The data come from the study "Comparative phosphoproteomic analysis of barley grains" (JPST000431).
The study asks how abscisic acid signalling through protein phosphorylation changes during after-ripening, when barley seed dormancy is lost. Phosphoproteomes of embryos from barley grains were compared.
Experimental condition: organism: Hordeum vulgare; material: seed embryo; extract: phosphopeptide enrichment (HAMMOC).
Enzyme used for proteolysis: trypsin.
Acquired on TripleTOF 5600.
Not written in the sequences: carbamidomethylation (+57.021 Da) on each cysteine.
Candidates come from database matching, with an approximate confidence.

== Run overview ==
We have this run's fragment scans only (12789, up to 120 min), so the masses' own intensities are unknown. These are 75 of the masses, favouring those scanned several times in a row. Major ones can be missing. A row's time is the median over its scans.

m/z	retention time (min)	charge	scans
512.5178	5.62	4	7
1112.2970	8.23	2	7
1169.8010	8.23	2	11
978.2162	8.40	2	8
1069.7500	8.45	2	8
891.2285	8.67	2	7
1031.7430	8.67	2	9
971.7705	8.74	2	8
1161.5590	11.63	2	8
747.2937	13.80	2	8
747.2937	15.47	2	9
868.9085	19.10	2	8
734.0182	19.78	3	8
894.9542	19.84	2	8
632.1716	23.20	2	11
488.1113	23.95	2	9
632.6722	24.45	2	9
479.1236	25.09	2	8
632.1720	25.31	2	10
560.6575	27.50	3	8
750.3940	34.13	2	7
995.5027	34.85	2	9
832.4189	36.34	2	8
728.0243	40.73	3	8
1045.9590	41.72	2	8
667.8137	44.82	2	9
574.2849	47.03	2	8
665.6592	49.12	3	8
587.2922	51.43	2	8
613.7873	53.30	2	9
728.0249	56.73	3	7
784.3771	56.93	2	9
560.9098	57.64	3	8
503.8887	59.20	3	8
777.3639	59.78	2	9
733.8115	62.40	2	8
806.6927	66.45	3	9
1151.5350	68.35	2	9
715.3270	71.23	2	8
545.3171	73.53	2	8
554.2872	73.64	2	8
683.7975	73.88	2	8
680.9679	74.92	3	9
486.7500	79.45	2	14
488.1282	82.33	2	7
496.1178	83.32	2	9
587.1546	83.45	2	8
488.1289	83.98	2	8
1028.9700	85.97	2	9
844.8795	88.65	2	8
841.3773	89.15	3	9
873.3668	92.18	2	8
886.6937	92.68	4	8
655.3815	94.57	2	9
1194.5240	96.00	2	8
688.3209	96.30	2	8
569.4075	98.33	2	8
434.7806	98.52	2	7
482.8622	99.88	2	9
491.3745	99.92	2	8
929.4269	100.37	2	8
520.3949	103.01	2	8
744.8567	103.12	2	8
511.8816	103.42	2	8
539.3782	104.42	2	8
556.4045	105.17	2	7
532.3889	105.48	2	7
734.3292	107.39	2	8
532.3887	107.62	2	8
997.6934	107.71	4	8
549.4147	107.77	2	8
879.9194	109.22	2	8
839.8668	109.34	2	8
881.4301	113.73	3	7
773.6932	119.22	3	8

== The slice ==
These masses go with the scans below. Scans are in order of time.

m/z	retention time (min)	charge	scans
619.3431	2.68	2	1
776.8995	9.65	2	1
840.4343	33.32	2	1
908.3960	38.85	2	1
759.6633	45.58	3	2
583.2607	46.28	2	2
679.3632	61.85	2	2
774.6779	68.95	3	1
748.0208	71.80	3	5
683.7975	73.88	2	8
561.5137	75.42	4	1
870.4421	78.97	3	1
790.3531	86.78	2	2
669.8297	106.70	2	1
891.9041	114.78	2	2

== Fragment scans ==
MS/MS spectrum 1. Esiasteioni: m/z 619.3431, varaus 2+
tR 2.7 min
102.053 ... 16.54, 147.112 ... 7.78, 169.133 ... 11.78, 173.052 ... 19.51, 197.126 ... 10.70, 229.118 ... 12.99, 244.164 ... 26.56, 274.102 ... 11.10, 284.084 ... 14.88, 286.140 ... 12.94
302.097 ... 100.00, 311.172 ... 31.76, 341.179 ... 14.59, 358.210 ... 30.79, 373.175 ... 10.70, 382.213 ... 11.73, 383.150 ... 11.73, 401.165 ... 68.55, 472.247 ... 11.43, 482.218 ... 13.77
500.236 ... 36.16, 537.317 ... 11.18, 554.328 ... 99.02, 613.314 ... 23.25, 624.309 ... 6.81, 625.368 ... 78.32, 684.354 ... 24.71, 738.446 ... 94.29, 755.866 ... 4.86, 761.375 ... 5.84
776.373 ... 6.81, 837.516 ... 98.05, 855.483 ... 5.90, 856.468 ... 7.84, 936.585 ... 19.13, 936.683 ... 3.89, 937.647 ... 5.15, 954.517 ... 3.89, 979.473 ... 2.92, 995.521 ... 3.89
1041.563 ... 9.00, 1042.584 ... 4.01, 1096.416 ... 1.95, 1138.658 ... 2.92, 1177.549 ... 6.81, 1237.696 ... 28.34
Rank 1: DGEVVLAPVNPK - 99%
Assignments: imm. E at 102.053 | y1 at 147.112 | internal PV-CO at 169.133 | internal PV at 197.126 | internal EV at 229.118 | y2 at 244.164 | a3 at 274.102 | b3-H2O at 284.084 | internal GEV at 286.140 | b3 at 302.097 | internal PVN at 311.172 | y3-NH3 at 341.179 | y3 at 358.210 | b4 at 401.165 | b5-H2O at 482.218 | b5 at 500.236 | y5 at 554.328 | b6 at 613.314 | y6 at 625.368 | b7 at 684.354 | y7 at 738.446 | y8 at 837.516 | y9 at 936.585

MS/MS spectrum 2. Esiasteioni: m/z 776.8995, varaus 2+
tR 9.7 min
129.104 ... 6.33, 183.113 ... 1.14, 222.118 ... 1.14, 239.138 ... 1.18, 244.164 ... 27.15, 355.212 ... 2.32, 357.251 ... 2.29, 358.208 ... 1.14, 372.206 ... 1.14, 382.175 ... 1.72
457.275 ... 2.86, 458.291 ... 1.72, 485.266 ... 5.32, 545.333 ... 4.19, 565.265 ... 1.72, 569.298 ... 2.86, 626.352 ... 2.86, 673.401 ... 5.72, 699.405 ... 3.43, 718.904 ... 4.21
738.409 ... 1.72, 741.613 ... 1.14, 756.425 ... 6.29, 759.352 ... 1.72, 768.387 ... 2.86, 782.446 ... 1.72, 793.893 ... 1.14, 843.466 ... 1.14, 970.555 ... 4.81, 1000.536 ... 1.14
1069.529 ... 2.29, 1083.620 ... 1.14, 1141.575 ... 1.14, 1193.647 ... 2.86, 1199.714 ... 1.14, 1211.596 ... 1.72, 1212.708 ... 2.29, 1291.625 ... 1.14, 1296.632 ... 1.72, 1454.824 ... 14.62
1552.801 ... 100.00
Rank 1: KQDITIT(+79.97)GASTLPK - 90%; alternatively KQDITITGAS(+79.97)TLPK - 10%
Assignments for the leading candidate: y2 at 244.164 | y3 at 357.251 | a4 at 457.275 | y4 at 458.291 | b4 at 485.266 | y5 at 545.333 | b5-NH3 at 569.298 | y7 at 673.401 | b6 at 699.405 | y8-H3PO4 at 756.425 | prec-NH3++ at 768.387 | b7-H3PO4 at 782.446 | y10-H3PO4 at 970.555 | y11-H3PO4 at 1083.620 | b12-H2O at 1291.625 | y12 at 1296.632 | prec at 1552.801

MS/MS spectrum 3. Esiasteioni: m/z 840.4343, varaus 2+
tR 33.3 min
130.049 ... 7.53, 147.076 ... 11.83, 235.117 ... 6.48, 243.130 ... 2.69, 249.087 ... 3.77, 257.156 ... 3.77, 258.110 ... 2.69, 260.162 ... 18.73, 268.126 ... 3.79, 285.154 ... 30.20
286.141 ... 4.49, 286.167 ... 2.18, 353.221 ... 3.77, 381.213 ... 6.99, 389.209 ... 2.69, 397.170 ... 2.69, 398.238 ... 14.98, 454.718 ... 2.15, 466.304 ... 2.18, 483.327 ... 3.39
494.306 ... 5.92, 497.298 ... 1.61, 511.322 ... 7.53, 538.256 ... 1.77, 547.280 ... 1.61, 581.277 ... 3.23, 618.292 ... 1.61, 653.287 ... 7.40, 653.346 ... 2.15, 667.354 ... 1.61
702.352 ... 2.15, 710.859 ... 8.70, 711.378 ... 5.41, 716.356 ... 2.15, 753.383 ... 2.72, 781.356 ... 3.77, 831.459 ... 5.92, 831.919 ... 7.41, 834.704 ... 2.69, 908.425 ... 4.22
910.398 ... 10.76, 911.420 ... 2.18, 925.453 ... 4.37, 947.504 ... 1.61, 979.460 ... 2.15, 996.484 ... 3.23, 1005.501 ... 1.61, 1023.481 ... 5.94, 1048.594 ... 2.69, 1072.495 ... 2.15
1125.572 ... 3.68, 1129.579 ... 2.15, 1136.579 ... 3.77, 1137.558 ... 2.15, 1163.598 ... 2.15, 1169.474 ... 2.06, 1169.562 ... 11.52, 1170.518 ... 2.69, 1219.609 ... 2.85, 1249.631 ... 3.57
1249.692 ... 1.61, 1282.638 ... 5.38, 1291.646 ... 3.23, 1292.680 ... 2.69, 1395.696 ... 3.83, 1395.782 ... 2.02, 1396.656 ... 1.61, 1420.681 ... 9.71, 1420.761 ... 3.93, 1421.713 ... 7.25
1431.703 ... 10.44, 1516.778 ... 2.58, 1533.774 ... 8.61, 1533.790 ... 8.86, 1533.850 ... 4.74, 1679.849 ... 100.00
Rank 1: NGLLLPHTTTDQELQ - 99%
Assignments: y1-NH3 at 130.049 | y1 at 147.076 | y2-NH3 at 243.130 | y2 at 260.162 | b3-NH3 at 268.126 | b3 at 285.154 | b4-NH3 at 381.213 | y3 at 389.209 | b4 at 398.238 | a5 at 483.327 | b5-NH3 at 494.306 | b5 at 511.322 | internal PHTTTD at 653.287 | b13-NH3++ at 702.352 | b13++ at 710.859 | prec-NH3++ at 831.919 | b10 at 1048.594 | y9 at 1072.495 | b11 at 1163.598 | y10 at 1169.562 | y11 at 1282.638 | b12 at 1291.646 | y12 at 1395.696 | b13 at 1420.681 | b14-NH3 at 1516.778 | b14 at 1533.790 | prec at 1679.849

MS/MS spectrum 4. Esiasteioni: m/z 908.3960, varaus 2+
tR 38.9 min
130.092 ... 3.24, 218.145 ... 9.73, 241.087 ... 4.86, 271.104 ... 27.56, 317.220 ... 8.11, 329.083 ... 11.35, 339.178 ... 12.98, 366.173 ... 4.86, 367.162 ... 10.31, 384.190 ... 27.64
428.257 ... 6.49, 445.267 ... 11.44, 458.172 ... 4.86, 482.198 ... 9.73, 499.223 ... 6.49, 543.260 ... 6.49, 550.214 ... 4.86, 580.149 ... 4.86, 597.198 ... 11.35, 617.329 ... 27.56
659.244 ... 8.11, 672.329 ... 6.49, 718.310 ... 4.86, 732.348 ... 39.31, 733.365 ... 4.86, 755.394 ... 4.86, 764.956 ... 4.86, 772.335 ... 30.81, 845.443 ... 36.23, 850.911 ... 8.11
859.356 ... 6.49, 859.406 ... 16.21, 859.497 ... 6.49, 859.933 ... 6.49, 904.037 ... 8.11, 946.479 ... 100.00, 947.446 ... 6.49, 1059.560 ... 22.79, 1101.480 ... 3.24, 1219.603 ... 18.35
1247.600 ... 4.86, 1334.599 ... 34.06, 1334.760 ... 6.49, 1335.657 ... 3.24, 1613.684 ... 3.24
Rank 1: SNS(+79.97)LDCITLDGDQVAK - 60%; alternatively S(+79.97)NSLDCITLDGDQVAK - 40%
Assignments for the leading candidate: b3-H3PO4 at 271.104 | y3 at 317.220 | b4-H3PO4 at 384.190 | y4-NH3 at 428.257 | b5-H3PO4 at 499.223 | b5 at 597.198 | y6 at 617.329 | b6-H3PO4 at 659.244 | y7 at 732.348 | b7-H3PO4 at 772.335 | y8 at 845.443 | prec-H3PO4++ at 859.406 | y9 at 946.479 | y10 at 1059.560 | b10-H3PO4 at 1101.480 | y11 at 1219.603 | y12 at 1334.599

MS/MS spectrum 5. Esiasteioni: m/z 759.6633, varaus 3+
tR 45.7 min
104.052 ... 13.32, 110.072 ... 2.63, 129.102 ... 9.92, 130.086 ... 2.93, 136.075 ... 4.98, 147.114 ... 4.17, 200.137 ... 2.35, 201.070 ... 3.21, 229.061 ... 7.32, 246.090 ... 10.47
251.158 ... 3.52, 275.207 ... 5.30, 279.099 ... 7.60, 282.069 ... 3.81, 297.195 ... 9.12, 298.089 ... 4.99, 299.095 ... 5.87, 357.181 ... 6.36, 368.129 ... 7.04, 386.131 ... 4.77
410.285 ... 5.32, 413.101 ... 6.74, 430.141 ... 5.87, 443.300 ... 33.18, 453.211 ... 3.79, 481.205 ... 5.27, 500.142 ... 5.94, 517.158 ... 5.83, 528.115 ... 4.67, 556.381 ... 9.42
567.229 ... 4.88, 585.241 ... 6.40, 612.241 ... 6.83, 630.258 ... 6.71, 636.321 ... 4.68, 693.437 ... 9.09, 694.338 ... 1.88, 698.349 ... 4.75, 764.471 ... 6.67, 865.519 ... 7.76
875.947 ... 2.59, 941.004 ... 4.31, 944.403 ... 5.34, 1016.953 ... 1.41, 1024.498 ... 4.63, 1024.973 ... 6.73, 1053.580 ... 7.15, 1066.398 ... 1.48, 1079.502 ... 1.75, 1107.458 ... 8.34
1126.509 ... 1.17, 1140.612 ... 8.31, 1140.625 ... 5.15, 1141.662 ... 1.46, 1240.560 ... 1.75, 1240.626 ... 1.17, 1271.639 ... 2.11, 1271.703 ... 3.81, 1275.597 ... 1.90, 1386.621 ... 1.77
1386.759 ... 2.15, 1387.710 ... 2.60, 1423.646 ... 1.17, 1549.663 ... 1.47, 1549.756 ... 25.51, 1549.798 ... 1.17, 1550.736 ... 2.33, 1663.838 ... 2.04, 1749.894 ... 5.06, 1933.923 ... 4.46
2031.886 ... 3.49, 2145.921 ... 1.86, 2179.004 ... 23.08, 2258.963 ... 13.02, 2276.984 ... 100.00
Rank 1: MNS(+79.97)DSIYDMSGMTAHLPAKK - 95%
Assignments: imm. M at 104.052 | imm. H at 110.072 | y1-H2O at 129.102 | y1-NH3 at 130.086 | imm. Y at 136.075 | y1 at 147.114 | b2-NH3 at 229.061 | b2 at 246.090 | y2 at 275.207 | b4-H3PO4 at 430.141 | y4 at 443.300 | b4 at 528.115 | y5 at 556.381 | b6-H3PO4 at 630.258 | y12++ at 636.321 | y6 at 693.437 | y7 at 764.471 | y8 at 865.519 | b19-H3PO4++ at 1016.953 | y19-H3PO4++ at 1024.498 | y10 at 1053.580 | y11 at 1140.625 | y12 at 1271.639 | y14 at 1549.756 | y16 at 1749.894 | y18-H3PO4 at 1933.923 | y18 at 2031.886 | y19 at 2145.921

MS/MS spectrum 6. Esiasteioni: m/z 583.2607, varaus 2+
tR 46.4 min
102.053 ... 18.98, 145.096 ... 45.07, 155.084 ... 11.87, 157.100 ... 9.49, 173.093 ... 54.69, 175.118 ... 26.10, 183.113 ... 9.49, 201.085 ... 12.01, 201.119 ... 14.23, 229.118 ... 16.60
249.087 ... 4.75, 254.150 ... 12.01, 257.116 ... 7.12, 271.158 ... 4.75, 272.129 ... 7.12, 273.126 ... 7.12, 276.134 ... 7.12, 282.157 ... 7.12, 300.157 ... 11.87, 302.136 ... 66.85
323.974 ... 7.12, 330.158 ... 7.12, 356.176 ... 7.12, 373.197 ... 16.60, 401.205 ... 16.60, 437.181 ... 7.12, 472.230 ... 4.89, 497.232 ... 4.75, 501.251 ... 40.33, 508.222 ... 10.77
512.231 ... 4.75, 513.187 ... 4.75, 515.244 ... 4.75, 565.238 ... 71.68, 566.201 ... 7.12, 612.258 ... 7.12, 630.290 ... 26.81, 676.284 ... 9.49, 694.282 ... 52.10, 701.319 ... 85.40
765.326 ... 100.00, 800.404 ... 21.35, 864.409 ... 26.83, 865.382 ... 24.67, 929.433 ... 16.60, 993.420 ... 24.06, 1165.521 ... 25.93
Rank 1: TAEVAEGAM(+15.99)DR - 99%
Assignments: a2 at 145.096 | b2-H2O at 155.084 | b2 at 173.093 | y1 at 175.118 | internal AE at 201.085 | internal EV at 229.118 | internal AEV at 300.157 | b3 at 302.136 | b4 at 401.205 | y3 at 437.181 | y4 at 508.222 | y5 at 565.238 | y6-CH4SO at 630.290 | y6-H2O at 676.284 | y6 at 694.282 | y7-CH4SO at 701.319 | y7 at 765.326 | y9-CH4SO at 929.433 | y9 at 993.420 | prec at 1165.521

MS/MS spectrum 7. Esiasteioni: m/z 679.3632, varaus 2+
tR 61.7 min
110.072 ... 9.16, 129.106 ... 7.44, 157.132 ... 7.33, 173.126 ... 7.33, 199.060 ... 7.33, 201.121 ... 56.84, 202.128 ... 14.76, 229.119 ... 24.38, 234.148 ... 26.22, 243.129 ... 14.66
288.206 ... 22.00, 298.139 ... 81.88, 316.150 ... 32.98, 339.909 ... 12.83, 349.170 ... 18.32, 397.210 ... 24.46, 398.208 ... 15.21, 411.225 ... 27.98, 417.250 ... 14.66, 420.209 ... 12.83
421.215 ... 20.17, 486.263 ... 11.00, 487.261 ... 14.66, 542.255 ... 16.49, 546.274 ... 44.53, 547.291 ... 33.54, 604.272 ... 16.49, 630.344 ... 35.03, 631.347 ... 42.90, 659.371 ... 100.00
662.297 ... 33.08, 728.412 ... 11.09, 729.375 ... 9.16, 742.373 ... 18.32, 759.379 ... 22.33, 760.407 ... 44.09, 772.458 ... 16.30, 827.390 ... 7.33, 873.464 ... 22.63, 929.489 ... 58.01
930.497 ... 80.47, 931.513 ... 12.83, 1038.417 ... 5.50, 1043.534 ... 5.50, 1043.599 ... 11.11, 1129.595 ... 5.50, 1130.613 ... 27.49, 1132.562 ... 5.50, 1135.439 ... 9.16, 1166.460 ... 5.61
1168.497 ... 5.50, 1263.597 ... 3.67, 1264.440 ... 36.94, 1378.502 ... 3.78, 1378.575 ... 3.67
Rank 1: DLSLGIEPLAN(+0.98)SK - 98%
Assignments: a2 at 201.121 | b2 at 229.119 | y2 at 234.148 | b3-H2O at 298.139 | b3 at 316.150 | y3 at 349.170 | internal GIEP at 397.210 | b4-H2O at 411.225 | y4 at 420.209 | b5 at 486.263 | y6 at 630.344 | y7-NH3 at 742.373 | y7 at 759.379 | y9 at 929.489 | y11 at 1129.595

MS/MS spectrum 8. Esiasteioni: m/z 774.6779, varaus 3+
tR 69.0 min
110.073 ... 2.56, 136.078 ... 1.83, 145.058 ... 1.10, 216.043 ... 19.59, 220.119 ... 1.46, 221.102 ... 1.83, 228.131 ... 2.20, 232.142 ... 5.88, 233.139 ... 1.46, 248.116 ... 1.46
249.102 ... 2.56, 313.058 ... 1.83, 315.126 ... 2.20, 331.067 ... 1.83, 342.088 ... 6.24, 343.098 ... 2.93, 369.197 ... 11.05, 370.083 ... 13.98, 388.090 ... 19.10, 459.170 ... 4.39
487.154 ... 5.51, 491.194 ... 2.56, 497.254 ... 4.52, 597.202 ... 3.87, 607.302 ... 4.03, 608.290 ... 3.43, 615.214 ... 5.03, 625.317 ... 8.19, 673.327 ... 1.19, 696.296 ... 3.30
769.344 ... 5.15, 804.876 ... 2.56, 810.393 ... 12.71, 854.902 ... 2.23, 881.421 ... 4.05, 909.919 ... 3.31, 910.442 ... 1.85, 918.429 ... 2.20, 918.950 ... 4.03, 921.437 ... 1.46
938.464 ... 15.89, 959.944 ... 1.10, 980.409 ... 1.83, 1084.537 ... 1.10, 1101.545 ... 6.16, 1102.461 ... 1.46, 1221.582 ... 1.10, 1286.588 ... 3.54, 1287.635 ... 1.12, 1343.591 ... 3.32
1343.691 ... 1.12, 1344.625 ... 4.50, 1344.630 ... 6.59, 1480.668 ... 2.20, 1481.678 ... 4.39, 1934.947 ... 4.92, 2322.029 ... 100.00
Rank 1: GSY(+79.97)VQVQHGGQYGAGQQQHGR - 98%
Assignments: imm. H at 110.073 | imm. Y at 136.078 | b2 at 145.058 | internal VQ at 228.131 | y2 at 232.142 | internal SY(+79.97)-H2O at 313.058 | internal SY(+79.97) at 331.067 | y3 at 369.197 | b3-H2O at 370.083 | b3 at 388.090 | b4 at 487.154 | y4 at 497.254 | b5-H2O at 597.202 | y5-NH3 at 608.290 | b5 at 615.214 | y5 at 625.317 | y15++ at 804.876 | y7 at 810.393 | y8 at 881.421 | y17-NH3++ at 909.919 | y17++ at 918.429 | y9-NH3 at 921.437 | y9 at 938.464 | y12 at 1286.588 | y13 at 1343.591 | y14 at 1480.668 | y18 at 1934.947

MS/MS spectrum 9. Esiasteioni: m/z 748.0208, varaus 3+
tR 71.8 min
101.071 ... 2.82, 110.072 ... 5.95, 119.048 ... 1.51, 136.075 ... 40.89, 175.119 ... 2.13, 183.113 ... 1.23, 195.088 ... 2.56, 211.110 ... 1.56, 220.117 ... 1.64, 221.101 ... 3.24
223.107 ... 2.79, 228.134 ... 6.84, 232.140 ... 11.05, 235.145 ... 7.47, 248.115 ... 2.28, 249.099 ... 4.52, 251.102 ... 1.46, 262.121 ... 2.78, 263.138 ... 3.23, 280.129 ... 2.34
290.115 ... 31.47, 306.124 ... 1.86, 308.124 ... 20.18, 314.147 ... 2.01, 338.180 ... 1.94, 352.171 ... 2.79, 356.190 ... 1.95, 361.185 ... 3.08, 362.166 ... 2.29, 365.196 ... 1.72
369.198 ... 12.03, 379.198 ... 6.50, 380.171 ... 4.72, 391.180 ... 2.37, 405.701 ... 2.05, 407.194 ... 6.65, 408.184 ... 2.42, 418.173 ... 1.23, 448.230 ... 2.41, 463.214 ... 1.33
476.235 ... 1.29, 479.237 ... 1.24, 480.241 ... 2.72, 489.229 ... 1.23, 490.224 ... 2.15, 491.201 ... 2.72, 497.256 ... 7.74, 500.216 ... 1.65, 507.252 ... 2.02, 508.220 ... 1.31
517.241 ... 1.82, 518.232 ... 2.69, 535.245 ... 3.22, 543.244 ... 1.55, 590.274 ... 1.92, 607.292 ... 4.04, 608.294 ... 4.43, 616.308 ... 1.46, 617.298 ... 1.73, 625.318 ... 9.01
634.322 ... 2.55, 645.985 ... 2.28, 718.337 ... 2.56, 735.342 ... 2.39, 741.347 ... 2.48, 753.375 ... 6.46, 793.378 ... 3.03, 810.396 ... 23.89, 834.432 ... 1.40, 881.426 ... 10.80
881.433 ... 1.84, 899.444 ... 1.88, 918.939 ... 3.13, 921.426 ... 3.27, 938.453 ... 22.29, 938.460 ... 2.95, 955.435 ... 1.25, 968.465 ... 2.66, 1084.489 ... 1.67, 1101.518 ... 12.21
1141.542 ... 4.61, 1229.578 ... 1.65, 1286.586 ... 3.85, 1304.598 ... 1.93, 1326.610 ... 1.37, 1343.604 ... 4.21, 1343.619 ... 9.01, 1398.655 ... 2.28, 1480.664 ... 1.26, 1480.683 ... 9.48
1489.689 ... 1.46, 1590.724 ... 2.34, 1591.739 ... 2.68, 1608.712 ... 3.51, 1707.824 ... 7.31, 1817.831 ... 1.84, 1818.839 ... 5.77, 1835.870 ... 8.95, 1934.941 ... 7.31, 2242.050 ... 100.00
Against scan 8, this peptide measures about 79.97 Da lighter. Recurring here: that scan's y5, y7, y8, y9, y12, y13, y14 and y18. Moved by the same mass: scan 8's b3 to 308.124, b4 to 407.194, b5 to 535.245.
Rank 1: GSYVQVQHGGQYGAGQQQHGR - 99%
Assignments: imm. Q at 101.071 | imm. H at 110.072 | imm. Y at 136.075 | y1 at 175.119 | internal HG at 195.088 | internal SY-CO at 223.107 | internal VQ at 228.134 | y2 at 232.140 | internal YV-CO at 235.145 | internal SY at 251.102 | internal YV at 263.138 | a3 at 280.129 | b3-H2O at 290.115 | b3 at 308.124 | internal GQQ at 314.147 | y3-NH3 at 352.171 | internal QVQ at 356.190 | y3 at 369.198 | a4 at 379.198 | y7++ at 405.701 | b4 at 407.194 | y4-NH3 at 480.241 | y4 at 497.256 | b10++ at 507.252 | b5-H2O at 517.241 | b5-NH3 at 518.232 | b5 at 535.245 | y5-NH3 at 608.294 | b6-H2O at 616.308 | b6-NH3 at 617.298 | y5 at 625.318 | b6 at 634.322 | y6 at 753.375 | y7-NH3 at 793.378 | y7 at 810.396 | b8-H2O at 881.426 | y8 at 881.433 | b8 at 899.444 | y9-NH3 at 921.426 | y9 at 938.453 | y10-NH3 at 1084.489 | y10 at 1101.518 | b11 at 1141.542 | y11 at 1229.578 | y12 at 1286.586 | b12 at 1304.598 | y13-NH3 at 1326.610 | y13 at 1343.619 | y14 at 1480.683 | b15 at 1489.689 | y15-NH3 at 1591.739 | y15 at 1608.712 | y16 at 1707.824 | y17-NH3 at 1818.839 | y17 at 1835.870 | y18 at 1934.941 | prec at 2242.050

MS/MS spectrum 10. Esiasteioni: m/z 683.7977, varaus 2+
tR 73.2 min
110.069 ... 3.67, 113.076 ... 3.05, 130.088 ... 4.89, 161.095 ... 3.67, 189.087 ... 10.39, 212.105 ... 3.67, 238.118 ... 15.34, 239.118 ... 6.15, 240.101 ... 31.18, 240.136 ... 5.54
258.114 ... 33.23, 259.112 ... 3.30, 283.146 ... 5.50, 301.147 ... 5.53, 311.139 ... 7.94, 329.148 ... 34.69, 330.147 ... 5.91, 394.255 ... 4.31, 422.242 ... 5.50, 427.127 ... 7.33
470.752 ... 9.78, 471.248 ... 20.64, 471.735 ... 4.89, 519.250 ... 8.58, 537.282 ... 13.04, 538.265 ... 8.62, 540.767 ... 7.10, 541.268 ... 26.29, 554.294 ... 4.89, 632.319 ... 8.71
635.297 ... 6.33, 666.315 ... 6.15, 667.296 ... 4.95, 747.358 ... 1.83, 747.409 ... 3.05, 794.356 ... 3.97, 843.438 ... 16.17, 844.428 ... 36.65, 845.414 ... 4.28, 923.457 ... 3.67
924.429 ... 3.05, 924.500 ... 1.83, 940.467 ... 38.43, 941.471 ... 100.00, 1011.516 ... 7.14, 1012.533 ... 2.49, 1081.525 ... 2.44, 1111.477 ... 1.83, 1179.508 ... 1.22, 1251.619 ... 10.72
Rank 1: TSS(+79.97)APPNLDEQK - 85%
Assignments: y1-NH3 at 130.088 | b2 at 189.087 | b4-H3PO4 at 329.148 | internal PPNL at 422.242 | b4 at 427.127 | y4 at 519.250 | y10-H3PO4++ at 540.767 | y5 at 632.319 | internal PPNLDE at 666.315 | y8-NH3 at 923.457 | y8 at 940.467 | y9 at 1011.516

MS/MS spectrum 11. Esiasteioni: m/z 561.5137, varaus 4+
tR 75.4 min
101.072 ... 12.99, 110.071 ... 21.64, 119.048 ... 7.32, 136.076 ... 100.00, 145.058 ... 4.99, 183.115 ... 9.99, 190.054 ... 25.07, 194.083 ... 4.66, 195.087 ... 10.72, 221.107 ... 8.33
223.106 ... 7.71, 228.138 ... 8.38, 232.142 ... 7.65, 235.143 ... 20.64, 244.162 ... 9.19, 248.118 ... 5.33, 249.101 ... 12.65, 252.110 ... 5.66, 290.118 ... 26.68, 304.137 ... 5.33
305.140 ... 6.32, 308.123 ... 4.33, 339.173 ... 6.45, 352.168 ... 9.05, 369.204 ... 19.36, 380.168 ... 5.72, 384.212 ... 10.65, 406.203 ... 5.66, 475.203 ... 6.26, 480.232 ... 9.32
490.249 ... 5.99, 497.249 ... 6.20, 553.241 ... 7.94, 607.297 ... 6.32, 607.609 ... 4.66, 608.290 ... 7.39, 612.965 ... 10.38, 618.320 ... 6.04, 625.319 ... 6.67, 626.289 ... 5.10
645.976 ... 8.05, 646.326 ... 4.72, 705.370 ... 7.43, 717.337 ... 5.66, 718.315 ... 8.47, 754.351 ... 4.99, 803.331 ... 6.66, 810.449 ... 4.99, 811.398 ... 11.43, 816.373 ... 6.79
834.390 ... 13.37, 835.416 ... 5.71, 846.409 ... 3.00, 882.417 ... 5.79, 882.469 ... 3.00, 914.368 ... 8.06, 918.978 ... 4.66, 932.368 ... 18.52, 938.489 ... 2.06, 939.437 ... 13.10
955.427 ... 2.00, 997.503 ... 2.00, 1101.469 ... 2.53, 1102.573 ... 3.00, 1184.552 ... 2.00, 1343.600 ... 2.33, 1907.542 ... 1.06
Compared with scan 9, this peptide measures about 0.99 Da heavier. Recurring here: that scan's b3, y2, y3, y4 and y5. Shifted by that mass: scan 9's y6 to 754.351, y8 to 882.417, y9 to 939.437.
Rank 1: GSYVQVQHGGQYGAGQ(+0.98)QQHGR - 85%; alternatively GSYVQVQHGGQYGAGQQ(+0.98)QHGR - 10%
Assignments for the leading candidate: imm. Q at 101.072 | imm. H at 110.071 | imm. Y at 136.076 | b2 at 145.058 | internal HG at 195.087 | y2 at 232.142 | internal HGG at 252.110 | b3-H2O at 290.118 | b3 at 308.123 | y3-NH3 at 352.168 | y3 at 369.204 | internal QHGG at 380.168 | y4-NH3 at 480.232 | y4 at 497.249 | y5-NH3 at 608.290 | y17+++ at 612.965 | y5 at 625.319 | y18+++ at 645.976 | y6 at 754.351 | y8 at 882.417 | y9 at 939.437 | b13-H2O at 1343.600

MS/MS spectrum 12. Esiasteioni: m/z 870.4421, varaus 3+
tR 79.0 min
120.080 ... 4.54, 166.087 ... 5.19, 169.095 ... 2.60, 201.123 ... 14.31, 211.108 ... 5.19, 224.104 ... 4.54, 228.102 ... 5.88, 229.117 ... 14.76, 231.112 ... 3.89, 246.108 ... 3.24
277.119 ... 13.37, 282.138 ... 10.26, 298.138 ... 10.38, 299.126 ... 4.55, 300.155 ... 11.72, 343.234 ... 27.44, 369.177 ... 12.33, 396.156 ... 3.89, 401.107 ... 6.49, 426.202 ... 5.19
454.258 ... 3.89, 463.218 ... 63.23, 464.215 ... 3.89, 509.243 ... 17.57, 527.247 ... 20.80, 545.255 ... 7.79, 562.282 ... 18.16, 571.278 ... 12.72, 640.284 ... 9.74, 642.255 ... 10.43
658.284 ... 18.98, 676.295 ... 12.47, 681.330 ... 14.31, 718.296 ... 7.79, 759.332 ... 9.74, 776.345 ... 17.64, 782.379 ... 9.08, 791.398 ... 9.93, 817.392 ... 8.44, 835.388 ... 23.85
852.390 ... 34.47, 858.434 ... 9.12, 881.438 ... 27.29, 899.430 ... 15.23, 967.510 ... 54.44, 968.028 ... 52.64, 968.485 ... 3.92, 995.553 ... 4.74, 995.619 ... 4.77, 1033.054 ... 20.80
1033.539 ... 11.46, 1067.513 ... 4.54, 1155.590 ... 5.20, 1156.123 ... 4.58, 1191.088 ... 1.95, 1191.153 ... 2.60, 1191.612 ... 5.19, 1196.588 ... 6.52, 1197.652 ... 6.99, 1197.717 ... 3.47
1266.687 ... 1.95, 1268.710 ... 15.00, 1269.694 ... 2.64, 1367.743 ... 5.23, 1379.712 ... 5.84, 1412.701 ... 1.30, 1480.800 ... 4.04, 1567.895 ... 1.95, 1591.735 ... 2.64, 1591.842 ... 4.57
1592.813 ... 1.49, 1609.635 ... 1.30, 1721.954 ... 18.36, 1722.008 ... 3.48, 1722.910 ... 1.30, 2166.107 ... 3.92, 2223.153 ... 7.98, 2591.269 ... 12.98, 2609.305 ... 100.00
Rank 1: EVASGTMPDPGSLVASDTTSLHIPVK - 90%
Assignments: a2 at 201.123 | b2-H2O at 211.108 | b2 at 229.117 | internal SGT at 246.108 | b3 at 300.155 | y3 at 343.234 | b4-H2O at 369.177 | b5-H2O at 426.202 | b6-H2O at 527.247 | b6 at 545.255 | b7-H2O at 658.284 | b7 at 676.295 | y19++ at 967.510 | y20++ at 1033.054 | y23++ at 1155.590 | y24++ at 1191.088 | y11 at 1197.652 | y13 at 1367.743 | b15 at 1412.701 | y15 at 1567.895 | y17 at 1721.954 | y21 at 2166.107 | y22 at 2223.153 | prec at 2609.305

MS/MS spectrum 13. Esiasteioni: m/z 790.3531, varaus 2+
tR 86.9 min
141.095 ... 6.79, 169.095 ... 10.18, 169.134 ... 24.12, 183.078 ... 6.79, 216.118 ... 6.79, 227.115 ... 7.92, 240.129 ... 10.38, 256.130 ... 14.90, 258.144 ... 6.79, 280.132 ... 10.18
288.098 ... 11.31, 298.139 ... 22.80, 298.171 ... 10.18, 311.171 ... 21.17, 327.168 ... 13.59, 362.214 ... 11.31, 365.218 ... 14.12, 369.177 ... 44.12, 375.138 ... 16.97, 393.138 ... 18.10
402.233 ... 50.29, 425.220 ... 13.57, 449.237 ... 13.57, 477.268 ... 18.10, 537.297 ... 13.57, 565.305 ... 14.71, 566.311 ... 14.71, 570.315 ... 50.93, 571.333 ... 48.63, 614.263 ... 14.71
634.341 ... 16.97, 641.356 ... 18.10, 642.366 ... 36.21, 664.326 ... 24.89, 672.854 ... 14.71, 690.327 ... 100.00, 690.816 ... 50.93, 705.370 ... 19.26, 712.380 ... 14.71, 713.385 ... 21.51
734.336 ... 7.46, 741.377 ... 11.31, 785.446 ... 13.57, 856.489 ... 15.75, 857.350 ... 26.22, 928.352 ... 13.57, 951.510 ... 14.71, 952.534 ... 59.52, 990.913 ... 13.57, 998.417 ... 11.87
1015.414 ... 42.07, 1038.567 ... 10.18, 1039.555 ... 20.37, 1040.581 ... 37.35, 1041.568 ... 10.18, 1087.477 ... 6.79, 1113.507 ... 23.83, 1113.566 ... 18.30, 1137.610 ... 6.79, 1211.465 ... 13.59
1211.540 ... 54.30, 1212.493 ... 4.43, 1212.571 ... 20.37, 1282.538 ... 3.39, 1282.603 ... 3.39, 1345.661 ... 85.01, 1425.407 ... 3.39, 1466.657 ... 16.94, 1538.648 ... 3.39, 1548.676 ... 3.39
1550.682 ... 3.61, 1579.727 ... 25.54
Rank 1: (+42.01)-ASPAPVSAS(+79.97)PGSSSQK - 85%
Assignments: b2-H2O at 183.078 | internal SPA at 256.130 | y2-NH3 at 258.144 | b3-H2O at 280.132 | b3 at 298.139 | internal PAPV at 365.218 | b4 at 369.177 | y4 at 449.237 | b6 at 565.305 | y14++ at 690.327 | b8-H2O at 705.370 | prec-H3PO4++ at 741.377 | y8 at 857.350 | y10 at 1015.414 | y12-H3PO4 at 1113.566 | y12 at 1211.540 | y15 at 1466.657

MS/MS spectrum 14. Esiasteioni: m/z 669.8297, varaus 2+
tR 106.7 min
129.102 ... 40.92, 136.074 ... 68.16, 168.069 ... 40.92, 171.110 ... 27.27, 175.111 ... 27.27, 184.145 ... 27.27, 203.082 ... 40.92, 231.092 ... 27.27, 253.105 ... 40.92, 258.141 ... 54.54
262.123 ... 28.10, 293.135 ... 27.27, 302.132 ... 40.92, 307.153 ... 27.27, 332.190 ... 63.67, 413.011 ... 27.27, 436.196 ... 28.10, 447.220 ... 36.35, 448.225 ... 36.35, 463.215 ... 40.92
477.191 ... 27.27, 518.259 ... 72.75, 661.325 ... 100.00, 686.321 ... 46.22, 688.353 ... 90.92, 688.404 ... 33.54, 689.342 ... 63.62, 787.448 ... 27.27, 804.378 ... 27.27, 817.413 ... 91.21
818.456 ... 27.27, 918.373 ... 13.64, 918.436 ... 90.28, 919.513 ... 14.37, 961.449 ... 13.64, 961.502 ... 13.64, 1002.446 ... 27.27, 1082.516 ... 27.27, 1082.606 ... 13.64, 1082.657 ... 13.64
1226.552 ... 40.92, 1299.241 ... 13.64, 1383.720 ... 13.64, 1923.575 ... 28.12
Rank 1: LGSYTEAVADANK - 99%
Assignments: y1-H2O at 129.102 | imm. Y at 136.074 | b2 at 171.110 | b3 at 258.141 | internal TEA at 302.132 | y3 at 332.190 | y4 at 447.220 | y5 at 518.259 | prec-NH3++ at 661.325 | y7 at 688.353 | y8 at 817.413 | y9 at 918.436

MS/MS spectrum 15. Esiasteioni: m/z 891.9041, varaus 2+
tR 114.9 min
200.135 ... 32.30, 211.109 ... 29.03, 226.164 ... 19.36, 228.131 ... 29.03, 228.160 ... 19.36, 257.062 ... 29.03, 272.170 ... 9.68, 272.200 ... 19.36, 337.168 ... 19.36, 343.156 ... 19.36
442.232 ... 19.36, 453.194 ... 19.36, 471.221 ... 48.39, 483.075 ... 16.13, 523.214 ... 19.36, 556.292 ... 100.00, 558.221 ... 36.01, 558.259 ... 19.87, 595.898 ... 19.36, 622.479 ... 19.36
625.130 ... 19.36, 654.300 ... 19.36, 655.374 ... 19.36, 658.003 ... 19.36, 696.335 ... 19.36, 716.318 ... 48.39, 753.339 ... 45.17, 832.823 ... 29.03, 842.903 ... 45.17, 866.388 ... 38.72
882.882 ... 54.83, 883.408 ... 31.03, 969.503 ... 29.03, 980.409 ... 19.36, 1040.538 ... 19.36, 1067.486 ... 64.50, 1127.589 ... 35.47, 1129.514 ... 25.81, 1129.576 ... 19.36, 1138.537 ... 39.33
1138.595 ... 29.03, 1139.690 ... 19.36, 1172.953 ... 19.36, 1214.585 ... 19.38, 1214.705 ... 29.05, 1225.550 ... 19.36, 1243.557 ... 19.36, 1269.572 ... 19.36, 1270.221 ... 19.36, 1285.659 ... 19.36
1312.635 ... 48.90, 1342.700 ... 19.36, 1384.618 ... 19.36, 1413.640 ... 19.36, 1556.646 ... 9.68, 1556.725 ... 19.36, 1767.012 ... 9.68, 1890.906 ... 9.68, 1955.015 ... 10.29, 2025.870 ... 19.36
Rank 1: NIDGASSASNIVNST(+79.97)PR - 65%; alternatively NIDGASSASNIVNS(+79.97)TPR - 35%
Assignments for the leading candidate: b2-NH3 at 211.109 | b2 at 228.131 | y2 at 272.170 | b3 at 343.156 | y4-H3PO4 at 442.232 | y3 at 453.194 | b5 at 471.221 | y5-H3PO4 at 556.292 | b6 at 558.259 | b8 at 716.318 | y6 at 753.339 | prec-H3PO4++ at 842.903 | prec-H2O++ at 882.882 | prec-NH3++ at 883.408 | y9-H3PO4 at 969.503 | y10-H3PO4 at 1040.538 | y9 at 1067.486 | y11-H3PO4 at 1127.589 | y10 at 1138.537 | y11 at 1225.550 | y13-H3PO4 at 1285.659 | b14-H2O at 1312.635 | b15-H3PO4 at 1413.640

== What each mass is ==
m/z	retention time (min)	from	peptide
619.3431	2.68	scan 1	DGEVVLAPVNPK
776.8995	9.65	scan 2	KQDITIT(+79.97)GASTLPK (site uncertain)
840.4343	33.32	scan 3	NGLLLPHTTTDQELQ
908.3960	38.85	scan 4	SNS(+79.97)LDCITLDGDQVAK (site uncertain)
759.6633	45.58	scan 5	MNS(+79.97)DSIYDMSGMTAHLPAKK
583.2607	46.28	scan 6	TAEVAEGAM(+15.99)DR
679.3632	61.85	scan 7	DLSLGIEPLAN(+0.98)SK
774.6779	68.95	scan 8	GSY(+79.97)VQVQHGGQYGAGQQQHGR
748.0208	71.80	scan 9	GSYVQVQHGGQYGAGQQQHGR
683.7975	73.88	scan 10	TSS(+79.97)APPNLDEQK
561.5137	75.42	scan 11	GSYVQVQHGGQYGAGQ(+0.98)QQHGR (site uncertain)
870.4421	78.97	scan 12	EVASGTMPDPGSLVASDTTSLHIPVK
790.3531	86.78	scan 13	(+42.01)-ASPAPVSAS(+79.97)PGSSSQK
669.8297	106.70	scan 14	LGSYTEAVADANK
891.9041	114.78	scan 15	NIDGASSASNIVNST(+79.97)PR (site uncertain)